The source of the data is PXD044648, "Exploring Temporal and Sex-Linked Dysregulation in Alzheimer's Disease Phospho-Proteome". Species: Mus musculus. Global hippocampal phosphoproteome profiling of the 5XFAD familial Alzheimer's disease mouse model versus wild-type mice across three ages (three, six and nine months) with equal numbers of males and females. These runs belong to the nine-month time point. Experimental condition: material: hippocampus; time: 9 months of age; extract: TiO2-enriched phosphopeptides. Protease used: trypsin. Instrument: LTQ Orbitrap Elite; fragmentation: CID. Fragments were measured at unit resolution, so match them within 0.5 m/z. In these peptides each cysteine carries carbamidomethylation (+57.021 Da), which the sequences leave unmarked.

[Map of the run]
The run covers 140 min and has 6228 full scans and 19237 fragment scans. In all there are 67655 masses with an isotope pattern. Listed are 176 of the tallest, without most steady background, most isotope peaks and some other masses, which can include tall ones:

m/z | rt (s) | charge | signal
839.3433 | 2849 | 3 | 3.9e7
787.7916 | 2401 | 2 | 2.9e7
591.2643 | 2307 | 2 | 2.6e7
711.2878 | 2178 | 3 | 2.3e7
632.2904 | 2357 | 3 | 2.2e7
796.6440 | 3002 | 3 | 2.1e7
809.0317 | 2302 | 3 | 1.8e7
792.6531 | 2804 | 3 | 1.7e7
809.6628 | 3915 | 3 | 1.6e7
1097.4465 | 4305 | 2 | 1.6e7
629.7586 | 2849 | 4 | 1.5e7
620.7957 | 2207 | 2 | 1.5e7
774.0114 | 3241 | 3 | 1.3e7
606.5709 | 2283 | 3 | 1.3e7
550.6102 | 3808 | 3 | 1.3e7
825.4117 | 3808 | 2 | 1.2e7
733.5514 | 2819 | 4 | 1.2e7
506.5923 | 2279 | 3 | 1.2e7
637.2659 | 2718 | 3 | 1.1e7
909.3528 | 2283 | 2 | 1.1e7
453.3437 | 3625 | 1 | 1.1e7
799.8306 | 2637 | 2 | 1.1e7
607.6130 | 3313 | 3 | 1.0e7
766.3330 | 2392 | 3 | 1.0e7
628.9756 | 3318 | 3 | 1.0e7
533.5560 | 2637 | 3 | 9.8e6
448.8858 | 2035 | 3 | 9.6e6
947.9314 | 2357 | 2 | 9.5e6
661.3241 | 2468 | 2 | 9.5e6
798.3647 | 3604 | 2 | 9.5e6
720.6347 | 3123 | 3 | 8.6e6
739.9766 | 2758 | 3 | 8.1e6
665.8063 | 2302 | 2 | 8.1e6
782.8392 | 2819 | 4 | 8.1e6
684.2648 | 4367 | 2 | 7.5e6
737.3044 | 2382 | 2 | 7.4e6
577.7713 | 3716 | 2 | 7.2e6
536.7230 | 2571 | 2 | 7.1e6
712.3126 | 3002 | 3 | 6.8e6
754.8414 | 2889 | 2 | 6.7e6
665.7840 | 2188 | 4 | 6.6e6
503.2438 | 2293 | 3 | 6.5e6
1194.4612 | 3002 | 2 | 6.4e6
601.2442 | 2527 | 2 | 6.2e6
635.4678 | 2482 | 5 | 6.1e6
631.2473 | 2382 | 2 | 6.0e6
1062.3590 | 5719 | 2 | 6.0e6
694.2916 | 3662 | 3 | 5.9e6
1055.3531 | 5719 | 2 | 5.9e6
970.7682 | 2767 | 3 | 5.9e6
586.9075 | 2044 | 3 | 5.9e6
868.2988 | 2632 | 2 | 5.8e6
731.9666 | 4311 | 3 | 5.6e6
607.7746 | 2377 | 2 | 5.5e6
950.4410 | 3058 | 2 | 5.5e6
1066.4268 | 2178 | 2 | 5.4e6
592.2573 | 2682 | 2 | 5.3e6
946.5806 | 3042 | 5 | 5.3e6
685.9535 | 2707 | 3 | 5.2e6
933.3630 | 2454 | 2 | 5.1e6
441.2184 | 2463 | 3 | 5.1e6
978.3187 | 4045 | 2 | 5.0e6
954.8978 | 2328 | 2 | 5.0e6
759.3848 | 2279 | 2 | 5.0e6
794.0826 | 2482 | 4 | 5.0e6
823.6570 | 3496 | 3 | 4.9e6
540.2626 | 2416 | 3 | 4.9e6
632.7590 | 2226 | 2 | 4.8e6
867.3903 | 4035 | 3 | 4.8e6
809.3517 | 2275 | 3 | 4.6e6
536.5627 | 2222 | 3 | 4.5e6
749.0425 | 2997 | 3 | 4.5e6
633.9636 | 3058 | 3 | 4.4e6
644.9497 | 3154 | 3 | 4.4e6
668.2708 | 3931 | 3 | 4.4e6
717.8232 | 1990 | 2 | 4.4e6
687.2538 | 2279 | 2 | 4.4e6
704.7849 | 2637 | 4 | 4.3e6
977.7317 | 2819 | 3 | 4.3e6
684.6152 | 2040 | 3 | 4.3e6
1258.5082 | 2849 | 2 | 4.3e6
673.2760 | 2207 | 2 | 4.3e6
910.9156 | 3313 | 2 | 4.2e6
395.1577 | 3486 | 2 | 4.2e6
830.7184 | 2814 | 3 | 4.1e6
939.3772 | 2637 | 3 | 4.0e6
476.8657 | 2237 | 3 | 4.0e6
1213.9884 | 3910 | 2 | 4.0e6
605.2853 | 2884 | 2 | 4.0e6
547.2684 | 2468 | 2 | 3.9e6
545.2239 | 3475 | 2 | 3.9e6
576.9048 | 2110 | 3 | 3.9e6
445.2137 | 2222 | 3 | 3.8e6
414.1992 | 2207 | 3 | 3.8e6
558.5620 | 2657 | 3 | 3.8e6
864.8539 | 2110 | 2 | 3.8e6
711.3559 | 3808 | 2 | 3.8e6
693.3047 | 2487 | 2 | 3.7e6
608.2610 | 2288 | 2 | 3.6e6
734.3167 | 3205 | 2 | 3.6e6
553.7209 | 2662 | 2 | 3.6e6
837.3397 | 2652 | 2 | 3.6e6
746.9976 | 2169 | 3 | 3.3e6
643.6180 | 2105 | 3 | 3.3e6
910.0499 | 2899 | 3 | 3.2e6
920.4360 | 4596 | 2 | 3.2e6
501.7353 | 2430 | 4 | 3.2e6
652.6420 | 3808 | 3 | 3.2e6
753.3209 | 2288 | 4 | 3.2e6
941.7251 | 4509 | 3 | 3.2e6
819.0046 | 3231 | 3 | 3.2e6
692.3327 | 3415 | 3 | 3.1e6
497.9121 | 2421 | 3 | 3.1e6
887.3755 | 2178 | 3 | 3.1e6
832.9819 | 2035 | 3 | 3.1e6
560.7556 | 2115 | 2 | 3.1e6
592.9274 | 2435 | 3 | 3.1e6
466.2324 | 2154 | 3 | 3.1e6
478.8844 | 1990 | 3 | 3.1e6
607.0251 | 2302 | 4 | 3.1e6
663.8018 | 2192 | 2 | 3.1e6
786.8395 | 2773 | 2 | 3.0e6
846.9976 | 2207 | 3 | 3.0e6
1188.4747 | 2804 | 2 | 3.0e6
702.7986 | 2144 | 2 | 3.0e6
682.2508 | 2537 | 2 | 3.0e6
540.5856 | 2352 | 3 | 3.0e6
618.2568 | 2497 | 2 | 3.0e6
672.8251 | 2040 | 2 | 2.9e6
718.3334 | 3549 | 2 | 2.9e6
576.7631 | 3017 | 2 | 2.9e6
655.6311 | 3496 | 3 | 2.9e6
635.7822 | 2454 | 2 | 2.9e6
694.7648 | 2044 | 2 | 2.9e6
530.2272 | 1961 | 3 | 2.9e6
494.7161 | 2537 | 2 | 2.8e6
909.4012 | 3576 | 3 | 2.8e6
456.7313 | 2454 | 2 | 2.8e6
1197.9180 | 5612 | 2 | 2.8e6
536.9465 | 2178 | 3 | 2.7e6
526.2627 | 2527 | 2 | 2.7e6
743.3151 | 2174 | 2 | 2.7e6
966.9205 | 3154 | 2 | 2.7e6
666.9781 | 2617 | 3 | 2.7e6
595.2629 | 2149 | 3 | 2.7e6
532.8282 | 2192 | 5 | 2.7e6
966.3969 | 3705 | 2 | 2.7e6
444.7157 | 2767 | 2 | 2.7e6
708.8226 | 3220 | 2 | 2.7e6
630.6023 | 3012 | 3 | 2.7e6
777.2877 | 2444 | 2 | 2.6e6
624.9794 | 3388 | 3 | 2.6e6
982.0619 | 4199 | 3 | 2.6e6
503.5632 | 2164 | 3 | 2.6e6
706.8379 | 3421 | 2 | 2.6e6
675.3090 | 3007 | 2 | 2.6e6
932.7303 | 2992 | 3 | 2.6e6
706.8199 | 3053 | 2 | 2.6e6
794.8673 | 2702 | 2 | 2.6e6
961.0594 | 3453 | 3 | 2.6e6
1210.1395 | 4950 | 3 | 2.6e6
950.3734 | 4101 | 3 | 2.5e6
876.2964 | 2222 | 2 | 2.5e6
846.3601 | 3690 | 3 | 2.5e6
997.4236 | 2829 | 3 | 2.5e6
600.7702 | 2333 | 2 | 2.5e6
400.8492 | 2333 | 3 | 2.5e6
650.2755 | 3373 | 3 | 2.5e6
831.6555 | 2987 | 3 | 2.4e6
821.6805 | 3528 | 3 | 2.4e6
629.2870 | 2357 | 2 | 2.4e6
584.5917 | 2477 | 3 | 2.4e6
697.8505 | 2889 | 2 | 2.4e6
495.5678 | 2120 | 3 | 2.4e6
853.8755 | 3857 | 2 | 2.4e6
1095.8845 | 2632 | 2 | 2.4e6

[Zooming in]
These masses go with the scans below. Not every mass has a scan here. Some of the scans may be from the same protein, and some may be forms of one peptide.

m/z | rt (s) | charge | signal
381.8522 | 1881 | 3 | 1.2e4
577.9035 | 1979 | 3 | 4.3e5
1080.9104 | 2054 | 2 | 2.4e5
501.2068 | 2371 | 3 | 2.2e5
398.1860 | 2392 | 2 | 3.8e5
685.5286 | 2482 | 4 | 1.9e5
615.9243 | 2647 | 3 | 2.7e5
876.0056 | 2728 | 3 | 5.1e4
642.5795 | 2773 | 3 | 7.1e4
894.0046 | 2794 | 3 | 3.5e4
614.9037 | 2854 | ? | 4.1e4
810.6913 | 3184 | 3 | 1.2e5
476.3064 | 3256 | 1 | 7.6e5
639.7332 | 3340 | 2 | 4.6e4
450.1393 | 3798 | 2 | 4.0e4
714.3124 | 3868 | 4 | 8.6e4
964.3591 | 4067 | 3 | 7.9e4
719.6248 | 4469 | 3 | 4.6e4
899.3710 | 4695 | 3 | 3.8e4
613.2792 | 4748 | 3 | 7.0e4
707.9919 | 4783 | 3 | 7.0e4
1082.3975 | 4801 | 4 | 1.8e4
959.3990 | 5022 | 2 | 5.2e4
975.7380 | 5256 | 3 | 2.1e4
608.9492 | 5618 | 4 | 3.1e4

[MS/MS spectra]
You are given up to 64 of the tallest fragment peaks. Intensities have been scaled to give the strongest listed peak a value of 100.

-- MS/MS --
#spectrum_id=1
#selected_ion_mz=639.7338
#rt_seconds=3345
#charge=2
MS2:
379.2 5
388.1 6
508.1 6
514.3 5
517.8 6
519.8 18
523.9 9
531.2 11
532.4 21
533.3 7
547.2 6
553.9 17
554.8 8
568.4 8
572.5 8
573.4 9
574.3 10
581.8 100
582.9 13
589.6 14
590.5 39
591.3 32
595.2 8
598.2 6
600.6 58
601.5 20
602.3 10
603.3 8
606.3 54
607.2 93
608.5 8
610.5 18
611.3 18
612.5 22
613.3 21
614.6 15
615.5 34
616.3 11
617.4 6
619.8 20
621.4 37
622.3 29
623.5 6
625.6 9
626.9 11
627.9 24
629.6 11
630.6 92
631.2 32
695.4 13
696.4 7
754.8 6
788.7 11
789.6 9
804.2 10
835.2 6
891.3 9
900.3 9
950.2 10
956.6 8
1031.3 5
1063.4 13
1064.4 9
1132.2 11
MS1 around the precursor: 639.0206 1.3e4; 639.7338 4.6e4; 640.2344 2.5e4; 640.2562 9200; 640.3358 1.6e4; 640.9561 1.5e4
Rank 1: (pyro)-QEFSS(ph)EEMTK
Conf.: 0.70
Runners-up: (pyro)-QEFS(ph)SEEMTK (0.25)
Protein: Vascular cell adhesion protein 1 (Vcam1, P29533)
Fragment annotation (first sequence): y3 = 379.2, y4 = 508.1, y6 = 804.2, y7 = 891.3, y8^2+ = 519.8, b3 = 388.1, b7 = 900.3, b8 = 1031.3, b9 = 1132.2, precursor-98^2+ = 590.5, precursor-18^2+ = 630.6

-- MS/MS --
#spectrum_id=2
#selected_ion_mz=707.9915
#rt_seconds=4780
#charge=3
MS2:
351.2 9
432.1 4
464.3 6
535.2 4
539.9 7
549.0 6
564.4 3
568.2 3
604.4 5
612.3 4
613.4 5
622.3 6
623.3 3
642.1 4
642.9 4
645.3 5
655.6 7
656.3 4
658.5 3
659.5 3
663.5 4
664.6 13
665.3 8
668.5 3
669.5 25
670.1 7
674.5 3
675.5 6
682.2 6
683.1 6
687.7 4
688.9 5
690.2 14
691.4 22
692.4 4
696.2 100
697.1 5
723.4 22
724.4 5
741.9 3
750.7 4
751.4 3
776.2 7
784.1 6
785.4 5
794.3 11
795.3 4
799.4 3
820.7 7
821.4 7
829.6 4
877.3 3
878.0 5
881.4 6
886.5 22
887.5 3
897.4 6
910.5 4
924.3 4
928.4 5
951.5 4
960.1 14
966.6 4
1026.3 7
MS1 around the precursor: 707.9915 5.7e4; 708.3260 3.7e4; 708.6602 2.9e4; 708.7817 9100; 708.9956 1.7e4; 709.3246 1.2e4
Rank 1: ATLS(ph)DSEIETNSATSAIFGK
Conf.: 0.55
Runners-up: AT(ph)LSDSEIETNSATSAIFGK (0.30); ATLSDS(ph)EIETNSATSAIFGK (0.10)
Protein: MAP kinase-activating death domain protein (Madd, Q80U28)
Fragment annotation (first sequence): y3 = 351.2, y4 = 464.3, y5 = 535.2, y6 = 622.3, y7 = 723.4, y9 = 881.4, b5 = 568.2, b8 = 897.4, b12^2+ = 664.6, b17^2+ = 886.5, b18^2+ = 960.1, b8-98 = 799.4, b9-98 = 928.4, b13-18^2+ = 691.4, b15^2+ or y8 = 794.3, y6 iso1 = 623.3, y7 iso1 = 724.4

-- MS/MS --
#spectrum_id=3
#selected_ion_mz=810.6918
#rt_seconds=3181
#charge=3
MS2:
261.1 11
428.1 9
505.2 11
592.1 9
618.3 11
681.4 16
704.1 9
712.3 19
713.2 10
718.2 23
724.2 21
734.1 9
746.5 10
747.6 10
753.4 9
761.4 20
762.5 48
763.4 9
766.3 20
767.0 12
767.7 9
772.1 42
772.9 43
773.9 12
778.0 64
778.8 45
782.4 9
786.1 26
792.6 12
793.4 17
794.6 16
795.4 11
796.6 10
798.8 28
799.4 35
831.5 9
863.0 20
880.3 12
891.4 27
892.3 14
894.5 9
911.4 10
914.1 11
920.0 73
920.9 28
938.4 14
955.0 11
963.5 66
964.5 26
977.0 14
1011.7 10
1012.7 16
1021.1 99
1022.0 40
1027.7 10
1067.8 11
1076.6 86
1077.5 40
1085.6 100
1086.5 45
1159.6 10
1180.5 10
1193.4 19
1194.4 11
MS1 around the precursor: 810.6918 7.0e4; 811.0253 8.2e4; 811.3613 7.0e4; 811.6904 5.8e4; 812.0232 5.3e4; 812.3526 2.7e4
Rank 1: LFEDSGGNSGGSGGGGRPTLSS(ph)PEK
Conf.: 0.55
Runners-up: LFEDSGGNSGGSGGGGRPTLS(ph)SPEK (0.25); LFEDSGGNSGGSGGGGRPT(ph)LSSPEK (0.05); anything else (0.15)
Protein: SLIT and NTRK-like protein 3 (Slitrk3, Q810B9)
Fragment annotation (first sequence): y8 = 938.4, y15^2+ = 734.1, y16^2+ = 762.5, y18^2+ = 863.0, y19^2+ = 891.4, y20^2+ = 920.0, y21^2+ = 963.5, y22^2+ = 1021.1, y23^2+ = 1085.6, y23^3+ = 724.2, b2 = 261.1, b4 = 505.2, b5 = 592.1, y23-18^2+ or y9-18 = 1076.6, precursor-98^3+ = 778.0

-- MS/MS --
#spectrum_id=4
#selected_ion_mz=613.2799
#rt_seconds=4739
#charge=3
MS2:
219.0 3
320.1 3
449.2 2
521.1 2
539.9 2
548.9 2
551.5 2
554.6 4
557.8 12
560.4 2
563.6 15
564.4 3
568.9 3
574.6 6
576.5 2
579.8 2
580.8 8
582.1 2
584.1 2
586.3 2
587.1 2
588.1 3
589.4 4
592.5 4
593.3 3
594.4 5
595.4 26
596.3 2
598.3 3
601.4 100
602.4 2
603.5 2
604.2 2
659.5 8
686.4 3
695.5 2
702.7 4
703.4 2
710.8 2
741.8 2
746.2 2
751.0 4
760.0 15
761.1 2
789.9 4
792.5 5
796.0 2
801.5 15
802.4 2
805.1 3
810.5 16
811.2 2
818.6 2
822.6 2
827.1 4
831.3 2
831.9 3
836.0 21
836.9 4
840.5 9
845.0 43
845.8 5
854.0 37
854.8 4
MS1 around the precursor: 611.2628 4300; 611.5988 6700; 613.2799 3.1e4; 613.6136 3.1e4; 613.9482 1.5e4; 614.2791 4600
Rank 1: SATSSSPGS(ph)PIHSLETSL
Conf.: 0.75
Runners-up: SATSSS(ph)PGSPLHSLETSL (0.15); SATSSSPGSPIHS(ph)LETSL (0.05)
Protein: Plasma membrane calcium-transporting ATPase 1 (Atp2b1, G5E829) (or a close relative)
Fragment annotation (first sequence): y2 = 219.0, y3 = 320.1, y12^2+ = 659.5, y15^2+ = 789.9, y16^2+ = 840.5, b6 = 521.1, b12^2+ = 595.4, b15^2+ = 760.0, b16^2+ = 810.5, b17^2+ = 854.0, y17-98^2+ = 827.1, b15-98^2+ = 710.8, b16-18^2+ = 801.5, b17-98^2+ = 805.1, b17-18^2+ = 845.0

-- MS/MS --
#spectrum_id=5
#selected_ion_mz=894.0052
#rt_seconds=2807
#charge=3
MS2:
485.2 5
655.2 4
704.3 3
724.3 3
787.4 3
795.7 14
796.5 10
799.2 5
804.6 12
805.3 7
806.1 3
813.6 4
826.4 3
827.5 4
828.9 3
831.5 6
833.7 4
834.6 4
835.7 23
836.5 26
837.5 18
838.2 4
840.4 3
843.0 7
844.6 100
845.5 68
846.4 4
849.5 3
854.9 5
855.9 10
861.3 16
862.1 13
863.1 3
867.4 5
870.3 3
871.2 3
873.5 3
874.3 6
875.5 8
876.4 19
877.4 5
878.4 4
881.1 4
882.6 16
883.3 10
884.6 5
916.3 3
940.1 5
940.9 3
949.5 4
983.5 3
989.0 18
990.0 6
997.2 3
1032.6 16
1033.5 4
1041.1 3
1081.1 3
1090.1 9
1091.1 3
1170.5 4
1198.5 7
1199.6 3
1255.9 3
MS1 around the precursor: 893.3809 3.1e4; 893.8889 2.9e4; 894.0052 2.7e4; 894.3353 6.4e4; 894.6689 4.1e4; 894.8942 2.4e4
Rank 1: GLNGCDSPDPDADDSVGHS(ph)PESEDK
Conf.: 0.60
Runners-up: GLNGCDSPDPDADDSVGHSPES(ph)EDK (0.20); GLNGCDSPDPDADDS(ph)VGHSPESEDK (0.05)
Protein: Myocyte-specific enhancer factor 2C (Mef2c, Q8CFN5)
Fragment annotation (first sequence): y19^2+ = 1032.6, y20^2+ = 1090.1, y22^2+ = 1198.5, b9 = 916.3, y19-98^2+ = 983.5, y18^2+ or b19^2+ = 989.0, precursor-98^3+ = 861.3

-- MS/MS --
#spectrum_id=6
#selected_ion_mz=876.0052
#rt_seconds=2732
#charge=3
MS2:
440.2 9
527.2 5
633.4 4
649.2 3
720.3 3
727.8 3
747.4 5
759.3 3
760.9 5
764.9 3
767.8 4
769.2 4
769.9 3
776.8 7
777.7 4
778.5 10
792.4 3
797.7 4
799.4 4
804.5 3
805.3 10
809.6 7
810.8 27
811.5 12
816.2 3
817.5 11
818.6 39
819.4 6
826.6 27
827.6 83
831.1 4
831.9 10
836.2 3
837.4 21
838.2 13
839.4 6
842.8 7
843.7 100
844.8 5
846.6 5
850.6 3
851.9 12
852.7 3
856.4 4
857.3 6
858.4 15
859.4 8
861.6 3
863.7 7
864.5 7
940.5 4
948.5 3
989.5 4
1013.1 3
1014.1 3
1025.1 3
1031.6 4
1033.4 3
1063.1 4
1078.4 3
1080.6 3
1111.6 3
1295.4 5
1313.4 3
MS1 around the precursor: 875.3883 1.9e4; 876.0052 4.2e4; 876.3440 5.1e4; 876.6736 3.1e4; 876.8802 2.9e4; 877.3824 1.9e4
Rank 1: FSSQQAS(ph)TKQS(ph)NAS(ph)SDVEVEEK
Conf.: 0.15
Runners-up: FSSQQAS(ph)T(ph)KQSNAS(ph)SDVEVEEK (0.10); FSSQQASTKQS(ph)NAS(ph)S(ph)DVEVEEK (0.10); FSSQQAS(ph)TKQSNAS(ph)S(ph)DVEVEEK (0.05); anything else (0.60)
Protein: PC4 and SFRS1-interacting protein (Psip1, Q99JF8), if the peptide is right
Fragment annotation (first sequence): y5 = 633.4, y16^2+ = 989.5, b6 = 649.2, b7 = 816.2, b19^2+ = 1111.6, y16-98^2+ = 940.5, b18-98^2+ = 1013.1, precursor-98^3+ = 843.7

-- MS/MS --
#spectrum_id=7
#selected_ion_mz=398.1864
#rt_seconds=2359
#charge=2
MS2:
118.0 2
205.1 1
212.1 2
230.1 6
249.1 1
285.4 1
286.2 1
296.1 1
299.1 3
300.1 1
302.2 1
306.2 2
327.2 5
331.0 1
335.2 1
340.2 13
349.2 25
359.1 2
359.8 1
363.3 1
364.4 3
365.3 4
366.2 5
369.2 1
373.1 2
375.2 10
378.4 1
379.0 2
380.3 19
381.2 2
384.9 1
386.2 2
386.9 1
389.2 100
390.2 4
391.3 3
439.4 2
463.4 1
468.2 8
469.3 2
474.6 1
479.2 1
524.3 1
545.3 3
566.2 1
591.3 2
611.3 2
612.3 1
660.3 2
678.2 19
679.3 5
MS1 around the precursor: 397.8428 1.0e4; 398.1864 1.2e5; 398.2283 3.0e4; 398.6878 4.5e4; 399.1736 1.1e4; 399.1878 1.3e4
Rank 1: KTS(ph)PPSV
Conf.: 0.50
Runners-up: anything else (0.50)
Protein: Puromycin-sensitive aminopeptidase (Npepps, Q11011), if the peptide is right
Fragment annotation: b2 = 230.1, b5 = 591.3, b6 = 678.2, y5-98 = 468.2, b3-98 = 299.1, b3-17 = 380.3, b6-18 = 660.3, precursor-98^2+ = 349.2, precursor-18^2+ = 389.2, y5-98 iso1 = 469.3, b6 iso1 = 679.3

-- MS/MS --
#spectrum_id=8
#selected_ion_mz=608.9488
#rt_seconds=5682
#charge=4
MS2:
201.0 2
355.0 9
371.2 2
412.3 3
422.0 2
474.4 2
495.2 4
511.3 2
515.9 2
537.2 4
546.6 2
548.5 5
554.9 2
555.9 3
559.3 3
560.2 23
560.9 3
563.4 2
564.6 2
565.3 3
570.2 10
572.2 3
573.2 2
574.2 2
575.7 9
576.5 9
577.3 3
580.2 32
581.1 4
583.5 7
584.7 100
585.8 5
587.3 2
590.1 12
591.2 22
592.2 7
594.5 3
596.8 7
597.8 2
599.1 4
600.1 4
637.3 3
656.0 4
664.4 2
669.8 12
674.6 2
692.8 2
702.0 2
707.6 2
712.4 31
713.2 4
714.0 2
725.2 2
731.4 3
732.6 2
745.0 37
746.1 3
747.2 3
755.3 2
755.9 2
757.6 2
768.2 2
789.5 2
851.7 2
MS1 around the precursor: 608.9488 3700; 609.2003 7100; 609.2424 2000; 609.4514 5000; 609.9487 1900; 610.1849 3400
Rank 1: unknown

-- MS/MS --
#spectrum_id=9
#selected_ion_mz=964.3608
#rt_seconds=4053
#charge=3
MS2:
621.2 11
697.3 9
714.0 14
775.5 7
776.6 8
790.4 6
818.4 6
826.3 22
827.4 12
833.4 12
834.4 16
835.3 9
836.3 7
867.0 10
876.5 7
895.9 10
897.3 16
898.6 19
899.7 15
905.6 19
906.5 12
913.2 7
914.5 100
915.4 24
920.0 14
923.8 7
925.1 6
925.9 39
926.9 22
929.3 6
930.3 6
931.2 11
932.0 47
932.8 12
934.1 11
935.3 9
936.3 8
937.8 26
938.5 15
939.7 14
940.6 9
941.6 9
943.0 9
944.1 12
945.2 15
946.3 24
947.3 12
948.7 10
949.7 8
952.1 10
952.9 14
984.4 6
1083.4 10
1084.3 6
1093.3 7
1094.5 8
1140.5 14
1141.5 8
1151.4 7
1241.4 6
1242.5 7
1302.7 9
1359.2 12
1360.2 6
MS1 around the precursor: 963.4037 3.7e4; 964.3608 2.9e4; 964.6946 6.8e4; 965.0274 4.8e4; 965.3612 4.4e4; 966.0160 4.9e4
Rank 1: VQEAQDS(ph)DS(ph)DTEGGATGGEAEM(ox)DFLR
Conf.: 0.60
Runners-up: VQEAQDS(ph)DSDT(ph)EGGATGGEAEM(ox)DFLR (0.20); VQEAQDSDS(ph)DT(ph)EGGATGGEAEM(ox)DFLR (0.05); anything else (0.15)
Protein: NAD-dependent protein deacetylase sirtuin-2 (Sirt2, Q8VDQ8)
Fragment annotation (first sequence): y5 = 697.3, y6 = 826.3, y7 = 897.3, y9 = 1083.4, y10 = 1140.5, y11 = 1241.4, y11^2+ = 621.2, y14^2+ = 714.0, b14^2+ = 790.4, b24^2+ = 1302.7, b25^2+ = 1359.2, b17-18^2+ = 895.9, b19-98^2+ = 948.7, b20-98^2+ = 984.4, precursor-98^3+ = 932.0, y9 iso1 = 1084.3, y10 iso1 = 1141.5

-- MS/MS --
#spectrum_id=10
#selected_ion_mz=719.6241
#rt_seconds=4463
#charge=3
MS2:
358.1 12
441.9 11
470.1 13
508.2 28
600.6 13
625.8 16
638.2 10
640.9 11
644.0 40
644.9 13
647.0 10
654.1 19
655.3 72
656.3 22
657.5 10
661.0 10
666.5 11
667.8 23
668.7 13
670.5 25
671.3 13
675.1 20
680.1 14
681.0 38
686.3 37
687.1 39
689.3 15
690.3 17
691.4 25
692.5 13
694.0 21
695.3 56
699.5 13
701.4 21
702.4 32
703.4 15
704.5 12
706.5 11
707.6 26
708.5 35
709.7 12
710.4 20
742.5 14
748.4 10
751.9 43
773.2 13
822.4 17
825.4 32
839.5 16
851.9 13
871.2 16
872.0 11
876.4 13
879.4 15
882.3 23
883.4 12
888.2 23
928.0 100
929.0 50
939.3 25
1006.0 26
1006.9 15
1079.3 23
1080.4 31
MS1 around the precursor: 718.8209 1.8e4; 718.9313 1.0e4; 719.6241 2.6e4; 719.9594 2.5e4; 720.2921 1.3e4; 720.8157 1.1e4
Rank 1: GASS(ph)PDM(ox)EPSYGGGLFDM(ox)VK
Conf.: 0.65
Runners-up: GAS(ph)SPDM(ox)EPSYGGGLFDM(ox)VK (0.20); anything else (0.15)
Protein: Auxilin (Dnajc6, Q80TZ3)
Fragment annotation (first sequence): y4 = 508.2, y5 = 655.3, y8 = 882.3, y8^2+ = 441.9, y9 = 939.3, y9^2+ = 470.1, y12^2+ = 644.0, y13^2+ = 708.5, y15^2+ = 839.5, b8 = 871.2, b14^2+ = 695.3, b15^2+ = 751.9, b8-98 = 773.2, b12^2+ or y5-17 = 638.2, y7 or b16^2+ = 825.4, b19^2+ or y18-18^2+ = 1006.0, precursor-98^3+ = 687.1, y5 iso1 = 656.3, y8 iso1 = 883.4

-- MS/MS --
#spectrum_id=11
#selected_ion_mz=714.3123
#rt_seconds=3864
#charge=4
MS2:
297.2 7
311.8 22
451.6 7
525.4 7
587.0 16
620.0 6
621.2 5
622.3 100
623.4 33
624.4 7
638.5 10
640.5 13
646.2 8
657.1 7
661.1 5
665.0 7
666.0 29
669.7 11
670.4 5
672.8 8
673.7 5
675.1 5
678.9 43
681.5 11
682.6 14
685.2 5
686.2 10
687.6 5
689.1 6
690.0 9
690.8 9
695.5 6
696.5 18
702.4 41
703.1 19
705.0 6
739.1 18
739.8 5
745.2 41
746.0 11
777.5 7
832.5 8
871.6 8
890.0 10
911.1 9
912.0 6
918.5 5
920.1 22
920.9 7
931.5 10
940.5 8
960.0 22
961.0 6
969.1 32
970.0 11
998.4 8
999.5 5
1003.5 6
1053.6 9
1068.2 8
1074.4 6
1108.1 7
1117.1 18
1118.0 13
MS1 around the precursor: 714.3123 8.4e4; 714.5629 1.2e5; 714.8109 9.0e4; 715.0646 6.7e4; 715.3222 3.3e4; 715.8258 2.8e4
Rank 1: FPVREDLS(ph)DVTDEDT(ph)GPAQPPPPSK
Conf.: 0.55
Runners-up: FPVREDLS(ph)DVT(ph)DEDTGPAQPPPPSK (0.20); FPVREDLSDVT(ph)DEDT(ph)GPAQPPPPSK (0.15)
Protein: Rab-like protein 6 (Rabl6, Q5U3K5)
Fragment annotation (first sequence): y5 = 525.4, y6 = 622.3, y6^2+ = 311.8, y9 = 918.5, b10^2+ = 620.0, b11^2+ = 670.4, b15^2+ = 940.5, b16^2+ = 969.1, b19^2+ = 1117.1, b12-98^2+ = 678.9, b15-18^2+ = 931.5, b16-98^2+ = 920.1, b16-18^2+ = 960.0, b19-98^2+ = 1068.2, precursor-98^4+ = 690.0, y6 iso1 = 623.4

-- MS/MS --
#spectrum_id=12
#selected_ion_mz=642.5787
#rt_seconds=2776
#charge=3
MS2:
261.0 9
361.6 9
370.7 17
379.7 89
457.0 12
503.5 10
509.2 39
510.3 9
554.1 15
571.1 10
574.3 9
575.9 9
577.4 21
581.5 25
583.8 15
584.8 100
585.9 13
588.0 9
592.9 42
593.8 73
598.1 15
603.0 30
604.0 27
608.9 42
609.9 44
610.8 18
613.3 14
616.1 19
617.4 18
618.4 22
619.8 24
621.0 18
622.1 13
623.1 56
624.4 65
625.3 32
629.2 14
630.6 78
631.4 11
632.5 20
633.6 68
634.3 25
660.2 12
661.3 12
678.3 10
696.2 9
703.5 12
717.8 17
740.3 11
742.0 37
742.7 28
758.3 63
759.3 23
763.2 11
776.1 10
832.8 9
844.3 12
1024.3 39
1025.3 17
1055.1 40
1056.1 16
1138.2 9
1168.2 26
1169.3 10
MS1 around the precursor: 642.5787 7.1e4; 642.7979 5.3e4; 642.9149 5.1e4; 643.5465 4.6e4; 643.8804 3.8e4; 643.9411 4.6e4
Rank 1: TQS(ph)S(ph)SCEDLPSTTQPK
Conf.: 0.20
Runners-up: TQSS(ph)S(ph)CEDLPSTTQPK (0.15); TQS(ph)SS(ph)CEDLPSTTQPK (0.15); T(ph)QSSS(ph)CEDLPSTTQPK (0.15); anything else (0.35)
Protein: Isoform 3 of Peripheral plasma membrane protein CASK (Cask, O70589-3), if the peptide is right
Fragment annotation (first sequence): y5 = 574.3, y7 = 758.3, y7^2+ = 379.7, b8 = 1055.1, b9 = 1168.2, b9^2+ = 584.8, b10^2+ = 633.6, y7-18 = 740.3, b10-18^2+ = 624.4, b12-98^2+ = 678.3, b14-18^2+ = 832.8, precursor-98^3+ = 609.9, y7 iso1 = 759.3, b8 iso1 = 1056.1, b9 iso1 = 1169.3

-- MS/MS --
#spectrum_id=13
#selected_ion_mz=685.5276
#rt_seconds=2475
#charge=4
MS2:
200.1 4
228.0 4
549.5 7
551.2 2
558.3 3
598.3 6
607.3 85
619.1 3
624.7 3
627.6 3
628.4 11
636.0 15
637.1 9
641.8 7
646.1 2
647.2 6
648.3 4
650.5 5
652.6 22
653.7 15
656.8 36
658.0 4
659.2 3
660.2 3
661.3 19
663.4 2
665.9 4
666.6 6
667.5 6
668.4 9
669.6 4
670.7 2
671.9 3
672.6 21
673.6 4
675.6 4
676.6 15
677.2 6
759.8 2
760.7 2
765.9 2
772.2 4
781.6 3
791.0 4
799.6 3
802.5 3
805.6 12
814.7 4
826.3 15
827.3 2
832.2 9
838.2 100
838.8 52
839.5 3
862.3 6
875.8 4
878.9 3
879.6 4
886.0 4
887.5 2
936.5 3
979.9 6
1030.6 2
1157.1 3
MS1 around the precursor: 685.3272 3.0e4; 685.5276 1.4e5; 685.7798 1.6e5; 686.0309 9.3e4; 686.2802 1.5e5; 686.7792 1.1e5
Rank 1: NLAKPGVTSTS(ph)DS(ph)EDEDDQEGEKK
Conf.: 0.40
Runners-up: NLAKPGVTST(ph)SDS(ph)EDEDDQEGEKK (0.15); NLAKPGVTST(ph)S(ph)DSEDEDDQEGEKK (0.10); NLAKPGVTS(ph)TSDS(ph)EDEDDQEGEKK (0.10); anything else (0.25)
Protein: PC4 and SFRS1-interacting protein (Psip1, Q99JF8), if the peptide is right
Fragment annotation (first sequence): y13^2+ = 802.5, y14^2+ = 886.0, y15^2+ = 936.5, y16^2+ = 979.9, y17^2+ = 1030.6, y20^2+ = 1157.1, y22^3+ = 838.2, b2 = 228.0, y22-98^3+ = 805.6, b7-17 = 663.4, a2 = 200.1, b15^2+ or y22-18^3+ = 832.2

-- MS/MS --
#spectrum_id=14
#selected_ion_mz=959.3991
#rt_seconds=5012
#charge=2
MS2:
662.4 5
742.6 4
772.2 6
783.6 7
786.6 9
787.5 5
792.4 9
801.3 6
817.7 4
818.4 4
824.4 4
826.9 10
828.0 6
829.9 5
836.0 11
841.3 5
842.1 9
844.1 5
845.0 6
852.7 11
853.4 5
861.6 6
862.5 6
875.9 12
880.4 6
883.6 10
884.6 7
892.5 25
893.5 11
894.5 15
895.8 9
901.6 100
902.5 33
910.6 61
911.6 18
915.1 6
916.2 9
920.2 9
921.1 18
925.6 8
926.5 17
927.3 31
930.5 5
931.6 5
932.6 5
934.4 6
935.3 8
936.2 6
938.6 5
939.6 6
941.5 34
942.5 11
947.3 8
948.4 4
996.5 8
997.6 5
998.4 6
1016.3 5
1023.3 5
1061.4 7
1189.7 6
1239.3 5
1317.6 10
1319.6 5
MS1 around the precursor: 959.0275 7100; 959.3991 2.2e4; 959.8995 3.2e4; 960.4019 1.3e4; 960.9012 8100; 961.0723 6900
Rank 1: SATSSS(ph)PGS(ph)PIHSLETSL
Conf.: 0.40
Runners-up: SATSS(ph)SPGS(ph)PIHSLETSL (0.10); SATS(ph)SSPGS(ph)PIHSLETSL (0.10); SATSSS(ph)PGSPIHS(ph)LETSL (0.05); anything else (0.35)
Protein: Plasma membrane calcium-transporting ATPase 1 (Atp2b1, G5E829) (or a close relative), if the peptide is right
Fragment annotation (first sequence): y9 = 996.5, y12 = 1317.6, y17^2+ = 916.2, b9-98 = 824.4, y7 or y14^2+ = 786.6, precursor-98^2+ = 910.6, y9 iso1 = 997.6

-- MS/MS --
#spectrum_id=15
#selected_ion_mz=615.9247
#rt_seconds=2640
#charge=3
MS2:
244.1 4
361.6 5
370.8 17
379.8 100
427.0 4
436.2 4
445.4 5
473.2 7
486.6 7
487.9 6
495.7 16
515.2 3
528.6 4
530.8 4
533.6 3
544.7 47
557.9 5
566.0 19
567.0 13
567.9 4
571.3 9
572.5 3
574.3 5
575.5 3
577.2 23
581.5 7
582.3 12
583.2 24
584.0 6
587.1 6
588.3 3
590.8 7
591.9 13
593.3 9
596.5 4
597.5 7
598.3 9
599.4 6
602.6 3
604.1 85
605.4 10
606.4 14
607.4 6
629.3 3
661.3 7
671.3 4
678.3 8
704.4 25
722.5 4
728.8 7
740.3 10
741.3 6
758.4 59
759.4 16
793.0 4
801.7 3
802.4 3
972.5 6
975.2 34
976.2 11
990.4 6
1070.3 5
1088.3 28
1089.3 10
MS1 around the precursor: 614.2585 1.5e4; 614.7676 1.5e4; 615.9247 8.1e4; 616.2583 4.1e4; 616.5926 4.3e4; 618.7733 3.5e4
Rank 1: TQS(ph)SSCEDLPSTTQPK
Conf.: 0.35
Runners-up: TQSS(ph)SCEDLPSTTQPK (0.25); T(ph)QSSSCEDLPSTTQPK (0.20); TQSSS(ph)CEDLPSTTQPK (0.15)
Protein: Isoform 3 of Peripheral plasma membrane protein CASK (Cask, O70589-3)
Fragment annotation (first sequence): y2 = 244.1, y5 = 574.3, y6 = 661.3, y7 = 758.4, y7^2+ = 379.8, y8^2+ = 436.2, b5 = 571.3, b8 = 975.2, b9 = 1088.3, b9^2+ = 544.7, b10^2+ = 593.3, y7-18 = 740.3, b9-98 = 990.4, b9-18 = 1070.3, b9-98^2+ = 495.7, b12-18^2+ = 678.3, precursor-98^3+ = 583.2, b5 iso1 = 572.5, y7 iso1 = 759.4, b8 iso1 = 976.2, b9 iso1 = 1089.3

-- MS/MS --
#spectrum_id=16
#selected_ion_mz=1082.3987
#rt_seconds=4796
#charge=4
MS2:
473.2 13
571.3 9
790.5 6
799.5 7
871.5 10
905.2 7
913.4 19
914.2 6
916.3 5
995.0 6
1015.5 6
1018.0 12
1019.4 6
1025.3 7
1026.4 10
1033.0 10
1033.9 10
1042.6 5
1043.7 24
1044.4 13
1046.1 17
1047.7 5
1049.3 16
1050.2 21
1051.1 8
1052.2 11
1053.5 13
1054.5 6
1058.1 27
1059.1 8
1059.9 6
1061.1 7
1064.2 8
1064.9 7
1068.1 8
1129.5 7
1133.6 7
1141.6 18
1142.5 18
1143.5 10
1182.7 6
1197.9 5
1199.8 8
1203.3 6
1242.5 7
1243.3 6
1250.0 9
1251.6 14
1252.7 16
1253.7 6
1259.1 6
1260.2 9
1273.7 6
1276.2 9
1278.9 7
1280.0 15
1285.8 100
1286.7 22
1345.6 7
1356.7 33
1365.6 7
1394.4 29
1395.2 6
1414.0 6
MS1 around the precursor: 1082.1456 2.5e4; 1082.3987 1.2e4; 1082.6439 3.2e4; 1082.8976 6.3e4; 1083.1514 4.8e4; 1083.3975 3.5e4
Rank 1: FSEMM(ox)DHMGGDEDVDLPEVDGADDDSQDS(ph)DDEKMPDLE
Conf.: 0.25
Runners-up: FSEM(ox)MDHMGGDEDVDLPEVDGADDDSQDS(ph)DDEKMPDLE (0.25); FSEMMDHM(ox)GGDEDVDLPEVDGADDDSQDS(ph)DDEKMPDLE (0.20); FSEM(ox)MDHMGGDEDVDLPEVDGADDDS(ph)QDSDDEKMPDLE (0.15)
Protein: Prostaglandin E synthase 3 (Ptges3, Q9R0Q7)
Fragment annotation (first sequence): y4 = 473.2, y22^2+ = 1251.6, b8 = 1025.3, b14^2+ = 799.5, b16^2+ = 913.4, b18^2+ = 1026.4, b20^2+ = 1133.6, b34^3+ = 1285.8, y23-98^2+ = 1259.1, precursor-98^4+ = 1058.1

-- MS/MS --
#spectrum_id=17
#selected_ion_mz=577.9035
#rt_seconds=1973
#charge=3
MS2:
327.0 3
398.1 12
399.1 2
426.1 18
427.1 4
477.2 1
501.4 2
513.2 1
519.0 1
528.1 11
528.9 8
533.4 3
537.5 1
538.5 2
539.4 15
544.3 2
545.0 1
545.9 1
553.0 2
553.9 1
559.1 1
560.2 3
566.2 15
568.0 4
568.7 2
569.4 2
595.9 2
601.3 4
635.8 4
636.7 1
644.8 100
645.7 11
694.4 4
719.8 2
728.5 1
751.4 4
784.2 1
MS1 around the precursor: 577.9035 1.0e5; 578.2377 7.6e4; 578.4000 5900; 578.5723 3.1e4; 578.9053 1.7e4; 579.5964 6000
Rank 1: ETNVSKEDT(ph)DQEEK
Conf.: 0.70
Runners-up: ETNVS(ph)KEDTDQEEK (0.30)
Protein: PC4 and SFRS1-interacting protein (Psip1, Q99JF8)
Fragment annotation (first sequence): y4 = 533.4, y9^2+ = 601.3, y10^2+ = 644.8, y11^2+ = 694.4, y12^2+ = 751.4, y8-18^2+ = 528.1, y10-98^2+ = 595.9, y10-18^2+ = 635.8, b4-18 = 426.1

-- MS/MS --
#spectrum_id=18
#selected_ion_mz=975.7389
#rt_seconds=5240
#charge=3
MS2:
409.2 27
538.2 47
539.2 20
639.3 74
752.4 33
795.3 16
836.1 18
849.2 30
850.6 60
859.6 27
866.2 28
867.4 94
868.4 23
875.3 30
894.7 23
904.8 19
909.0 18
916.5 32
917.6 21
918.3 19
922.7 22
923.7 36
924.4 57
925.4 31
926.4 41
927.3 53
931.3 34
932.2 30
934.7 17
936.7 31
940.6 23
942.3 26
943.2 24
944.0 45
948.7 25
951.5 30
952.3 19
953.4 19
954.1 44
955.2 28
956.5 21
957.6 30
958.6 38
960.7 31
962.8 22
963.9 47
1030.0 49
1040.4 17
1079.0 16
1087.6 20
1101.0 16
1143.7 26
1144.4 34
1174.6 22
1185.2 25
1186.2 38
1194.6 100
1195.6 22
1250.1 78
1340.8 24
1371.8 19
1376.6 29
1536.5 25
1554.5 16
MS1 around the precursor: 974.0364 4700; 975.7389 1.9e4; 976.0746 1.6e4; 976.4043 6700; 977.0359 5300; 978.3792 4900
Rank 1: NPPPQDYES(ph)DDESYEVLDLTEYAR
Conf.: 0.60
Runners-up: NPPPQDYESDDES(ph)YEVLDLTEYAR (0.20); NPPPQDY(ph)ESDDESYEVLDLTEYAR (0.10)
Protein: FUN14 domain-containing protein 1 (Fundc1, Q9DB70)
Fragment annotation (first sequence): y3 = 409.2, y4 = 538.2, y5 = 639.3, y6 = 752.4, y7 = 867.4, y11 = 1371.8, b13 = 1554.5, b14^2+ = 859.6, b15^2+ = 923.7, b17^2+ = 1030.0, b18^2+ = 1087.6, b19^2+ = 1144.4, b20^2+ = 1194.6, b22^2+ = 1340.8, y16-98^2+ = 944.0, b7-17 = 795.3, b13-18 = 1536.5, b21-18^2+ = 1250.1, y4 iso1 = 539.2, y7 iso1 = 868.4

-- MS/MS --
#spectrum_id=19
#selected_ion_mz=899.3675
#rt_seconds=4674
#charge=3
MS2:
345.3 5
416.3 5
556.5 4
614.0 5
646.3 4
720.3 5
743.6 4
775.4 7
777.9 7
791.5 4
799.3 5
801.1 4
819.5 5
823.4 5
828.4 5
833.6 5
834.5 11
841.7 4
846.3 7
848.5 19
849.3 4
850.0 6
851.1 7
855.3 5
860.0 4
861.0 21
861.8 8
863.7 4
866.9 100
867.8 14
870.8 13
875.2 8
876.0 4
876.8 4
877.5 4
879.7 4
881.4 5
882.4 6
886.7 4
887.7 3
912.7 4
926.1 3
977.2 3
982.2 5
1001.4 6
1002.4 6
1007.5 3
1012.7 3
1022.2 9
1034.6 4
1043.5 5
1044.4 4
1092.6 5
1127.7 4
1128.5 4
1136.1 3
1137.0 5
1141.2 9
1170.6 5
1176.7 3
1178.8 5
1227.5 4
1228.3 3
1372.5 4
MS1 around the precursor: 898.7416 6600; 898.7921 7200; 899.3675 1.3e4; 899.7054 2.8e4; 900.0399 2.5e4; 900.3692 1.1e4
Rank 1: IEDS(ph)EPHIPLIDDT(ph)DAEDDAPTK
Conf.: 0.99
Protein: Plasma membrane calcium-transporting ATPase 1 (Atp2b1, G5E829)
Fragment annotation: y3 = 345.3, y4 = 416.3, y6 = 646.3, y7 = 775.4, y8 = 846.3, y12 = 1372.5, y15^2+ = 848.5, y18^2+ = 1022.2, y21^2+ = 1227.5, b8 = 1001.4, b13^2+ = 777.9, b19^2+ = 1141.2, y8-18 = 828.4, b11-98^2+ = 614.0, b14-98^2+ = 819.5, b18-98^2+ = 1034.6, b20-98^2+ = 1127.7, precursor-98^3+ = 866.9

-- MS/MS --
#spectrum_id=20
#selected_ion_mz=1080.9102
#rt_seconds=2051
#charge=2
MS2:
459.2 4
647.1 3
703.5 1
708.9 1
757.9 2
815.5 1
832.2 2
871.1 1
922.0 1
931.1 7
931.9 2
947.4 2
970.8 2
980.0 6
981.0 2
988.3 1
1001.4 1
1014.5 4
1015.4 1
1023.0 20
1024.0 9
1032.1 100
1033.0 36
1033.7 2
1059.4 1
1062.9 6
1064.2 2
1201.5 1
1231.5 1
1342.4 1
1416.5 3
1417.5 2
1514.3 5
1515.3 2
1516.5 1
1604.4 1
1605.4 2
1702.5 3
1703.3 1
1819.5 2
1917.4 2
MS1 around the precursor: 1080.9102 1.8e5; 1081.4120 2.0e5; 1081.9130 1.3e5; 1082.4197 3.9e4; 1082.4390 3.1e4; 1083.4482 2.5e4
Rank 1: no reliable match

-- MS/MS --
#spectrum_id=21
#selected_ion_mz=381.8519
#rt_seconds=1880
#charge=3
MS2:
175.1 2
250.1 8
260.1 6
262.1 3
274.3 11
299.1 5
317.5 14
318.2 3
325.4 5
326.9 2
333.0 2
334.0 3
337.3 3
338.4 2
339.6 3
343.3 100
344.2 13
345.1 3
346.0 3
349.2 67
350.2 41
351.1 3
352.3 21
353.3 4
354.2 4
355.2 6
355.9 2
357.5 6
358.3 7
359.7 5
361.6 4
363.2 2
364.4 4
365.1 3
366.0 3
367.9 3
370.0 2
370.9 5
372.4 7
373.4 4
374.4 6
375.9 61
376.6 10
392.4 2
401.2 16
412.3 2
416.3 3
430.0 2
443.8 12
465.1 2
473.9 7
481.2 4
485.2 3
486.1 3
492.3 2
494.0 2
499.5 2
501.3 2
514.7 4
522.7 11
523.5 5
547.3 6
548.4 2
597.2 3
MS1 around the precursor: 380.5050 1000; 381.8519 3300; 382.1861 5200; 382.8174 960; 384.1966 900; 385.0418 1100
Rank 1: VGRPHSS(ph)PAR
Conf.: 0.95
Protein: T-complex protein 11-like protein 1 (Tcp11l1, Q8BTG3)
Fragment annotation: y3 = 343.3, y5 = 597.2, y9^2+ = 522.7, b5 = 547.3, b5^2+ = 274.3, b6^2+ = 317.5, y4-98 = 412.3, y5-98^2+ = 250.1, b7-98^2+ = 352.3, b7^2+ or b8-98^2+ = 401.2, precursor-98^3+ = 349.2, precursor-18^3+ = 375.9, b5 iso1 = 548.4

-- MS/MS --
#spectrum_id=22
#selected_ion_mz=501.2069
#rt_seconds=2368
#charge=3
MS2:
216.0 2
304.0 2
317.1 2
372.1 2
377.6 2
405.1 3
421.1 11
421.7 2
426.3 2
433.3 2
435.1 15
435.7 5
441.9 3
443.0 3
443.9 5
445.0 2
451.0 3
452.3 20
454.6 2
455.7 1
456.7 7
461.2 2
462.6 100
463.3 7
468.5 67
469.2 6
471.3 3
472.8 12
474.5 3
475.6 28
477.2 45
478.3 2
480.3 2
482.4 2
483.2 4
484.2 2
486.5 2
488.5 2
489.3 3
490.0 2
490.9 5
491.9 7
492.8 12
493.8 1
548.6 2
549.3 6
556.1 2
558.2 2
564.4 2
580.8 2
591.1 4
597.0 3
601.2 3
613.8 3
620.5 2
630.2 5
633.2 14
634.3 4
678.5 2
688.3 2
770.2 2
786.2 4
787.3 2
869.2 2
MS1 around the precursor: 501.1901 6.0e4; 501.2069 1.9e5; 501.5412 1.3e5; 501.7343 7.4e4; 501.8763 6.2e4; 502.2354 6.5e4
Rank 1: QSNASS(ph)DVEVEEK
Conf.: 0.50
Runners-up: QS(ph)NASSDVEVEEK (0.20); QSNAS(ph)SDVEVEEK (0.15)
Protein: PC4 and SFRS1-interacting protein (Psip1, Q99JF8)
Fragment annotation (first sequence): y3 = 405.1, y5 = 633.2, b7 = 770.2, b8 = 869.2, b8^2+ = 435.1, b10^2+ = 549.3, b11^2+ = 613.8, precursor-98^3+ = 468.5, y5 iso1 = 634.3

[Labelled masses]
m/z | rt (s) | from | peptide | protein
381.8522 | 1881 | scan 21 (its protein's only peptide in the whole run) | VGRPHSS(ph)PAR | Tcp11l1 (rests on one peptide)
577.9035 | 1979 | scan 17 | ETNVSKEDT(ph)DQEEK (site uncertain) | Psip1
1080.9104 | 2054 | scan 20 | unlabelled | -
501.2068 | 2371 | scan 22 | QSNASS(ph)DVEVEEK (site uncertain) | Psip1
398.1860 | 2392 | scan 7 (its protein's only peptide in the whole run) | KTS(ph)PPSV (only a guess) | Npepps, if the peptide is right (rests on one peptide)
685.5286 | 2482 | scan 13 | NLAKPGVTSTS(ph)DS(ph)EDEDDQEGEKK (only a guess) | Psip1, if the peptide is right
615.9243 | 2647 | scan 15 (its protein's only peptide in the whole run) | TQS(ph)SSCEDLPSTTQPK (site uncertain) | Cask (rests on one peptide)
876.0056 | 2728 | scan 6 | FSSQQAS(ph)TKQS(ph)NAS(ph)SDVEVEEK (only a guess) | Psip1, if the peptide is right
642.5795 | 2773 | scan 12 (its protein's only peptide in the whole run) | TQS(ph)S(ph)SCEDLPSTTQPK (only a guess) | Cask, if the peptide is right (rests on one peptide)
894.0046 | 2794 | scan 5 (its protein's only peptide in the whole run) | GLNGCDSPDPDADDSVGHS(ph)PESEDK (site uncertain) | Mef2c (rests on one peptide)
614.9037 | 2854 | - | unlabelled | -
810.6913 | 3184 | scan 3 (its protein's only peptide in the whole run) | LFEDSGGNSGGSGGGGRPTLSS(ph)PEK (site uncertain) | Slitrk3 (rests on one peptide)
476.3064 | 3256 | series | likely a PEG-type polymer or detergent, in a series with steps of C2H4O | -
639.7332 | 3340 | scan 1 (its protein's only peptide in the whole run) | (pyro)-QEFSS(ph)EEMTK (site uncertain) | Vcam1 (rests on one peptide)
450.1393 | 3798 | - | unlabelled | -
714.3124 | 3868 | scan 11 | FPVREDLS(ph)DVTDEDT(ph)GPAQPPPPSK (site uncertain) | Rabl6
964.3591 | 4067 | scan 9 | VQEAQDS(ph)DS(ph)DTEGGATGGEAEM(ox)DFLR (site uncertain) | Sirt2
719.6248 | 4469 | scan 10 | GASS(ph)PDM(ox)EPSYGGGLFDM(ox)VK (site uncertain) | Dnajc6
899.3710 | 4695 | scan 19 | IEDS(ph)EPHIPLIDDT(ph)DAEDDAPTK | Atp2b1
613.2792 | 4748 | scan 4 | SATSSSPGS(ph)PIHSLETSL (site uncertain) | Atp2b1 (or a close relative)
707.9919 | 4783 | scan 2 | ATLS(ph)DSEIETNSATSAIFGK (site uncertain) | Madd
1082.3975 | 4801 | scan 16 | FSEMM(ox)DHMGGDEDVDLPEVDGADDDSQDS(ph)DDEKMPDLE (site uncertain) | Ptges3
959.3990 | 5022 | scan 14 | SATSSS(ph)PGS(ph)PIHSLETSL (only a guess) | Atp2b1 (or a close relative), if the peptide is right
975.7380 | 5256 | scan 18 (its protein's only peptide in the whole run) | NPPPQDYES(ph)DDESYEVLDLTEYAR (site uncertain) | Fundc1 (rests on one peptide)
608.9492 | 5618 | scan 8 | unlabelled | -

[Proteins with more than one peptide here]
- Scans 4 and 19: 2 peptides of Plasma membrane calcium-transporting ATPase 1 (Atp2b1, G5E829). These scans cover residues 1152-1174 and 1203-1220 of its 1220 residues. 1 of the peptides could also come from a close relative. Scan 14 may belong here too.
- Scans 17 and 22: 2 peptides of PC4 and SFRS1-interacting protein (Psip1, Q99JF8). These scans cover residues 101-127 of its 528 residues. Scans 6 and 13 may belong here too.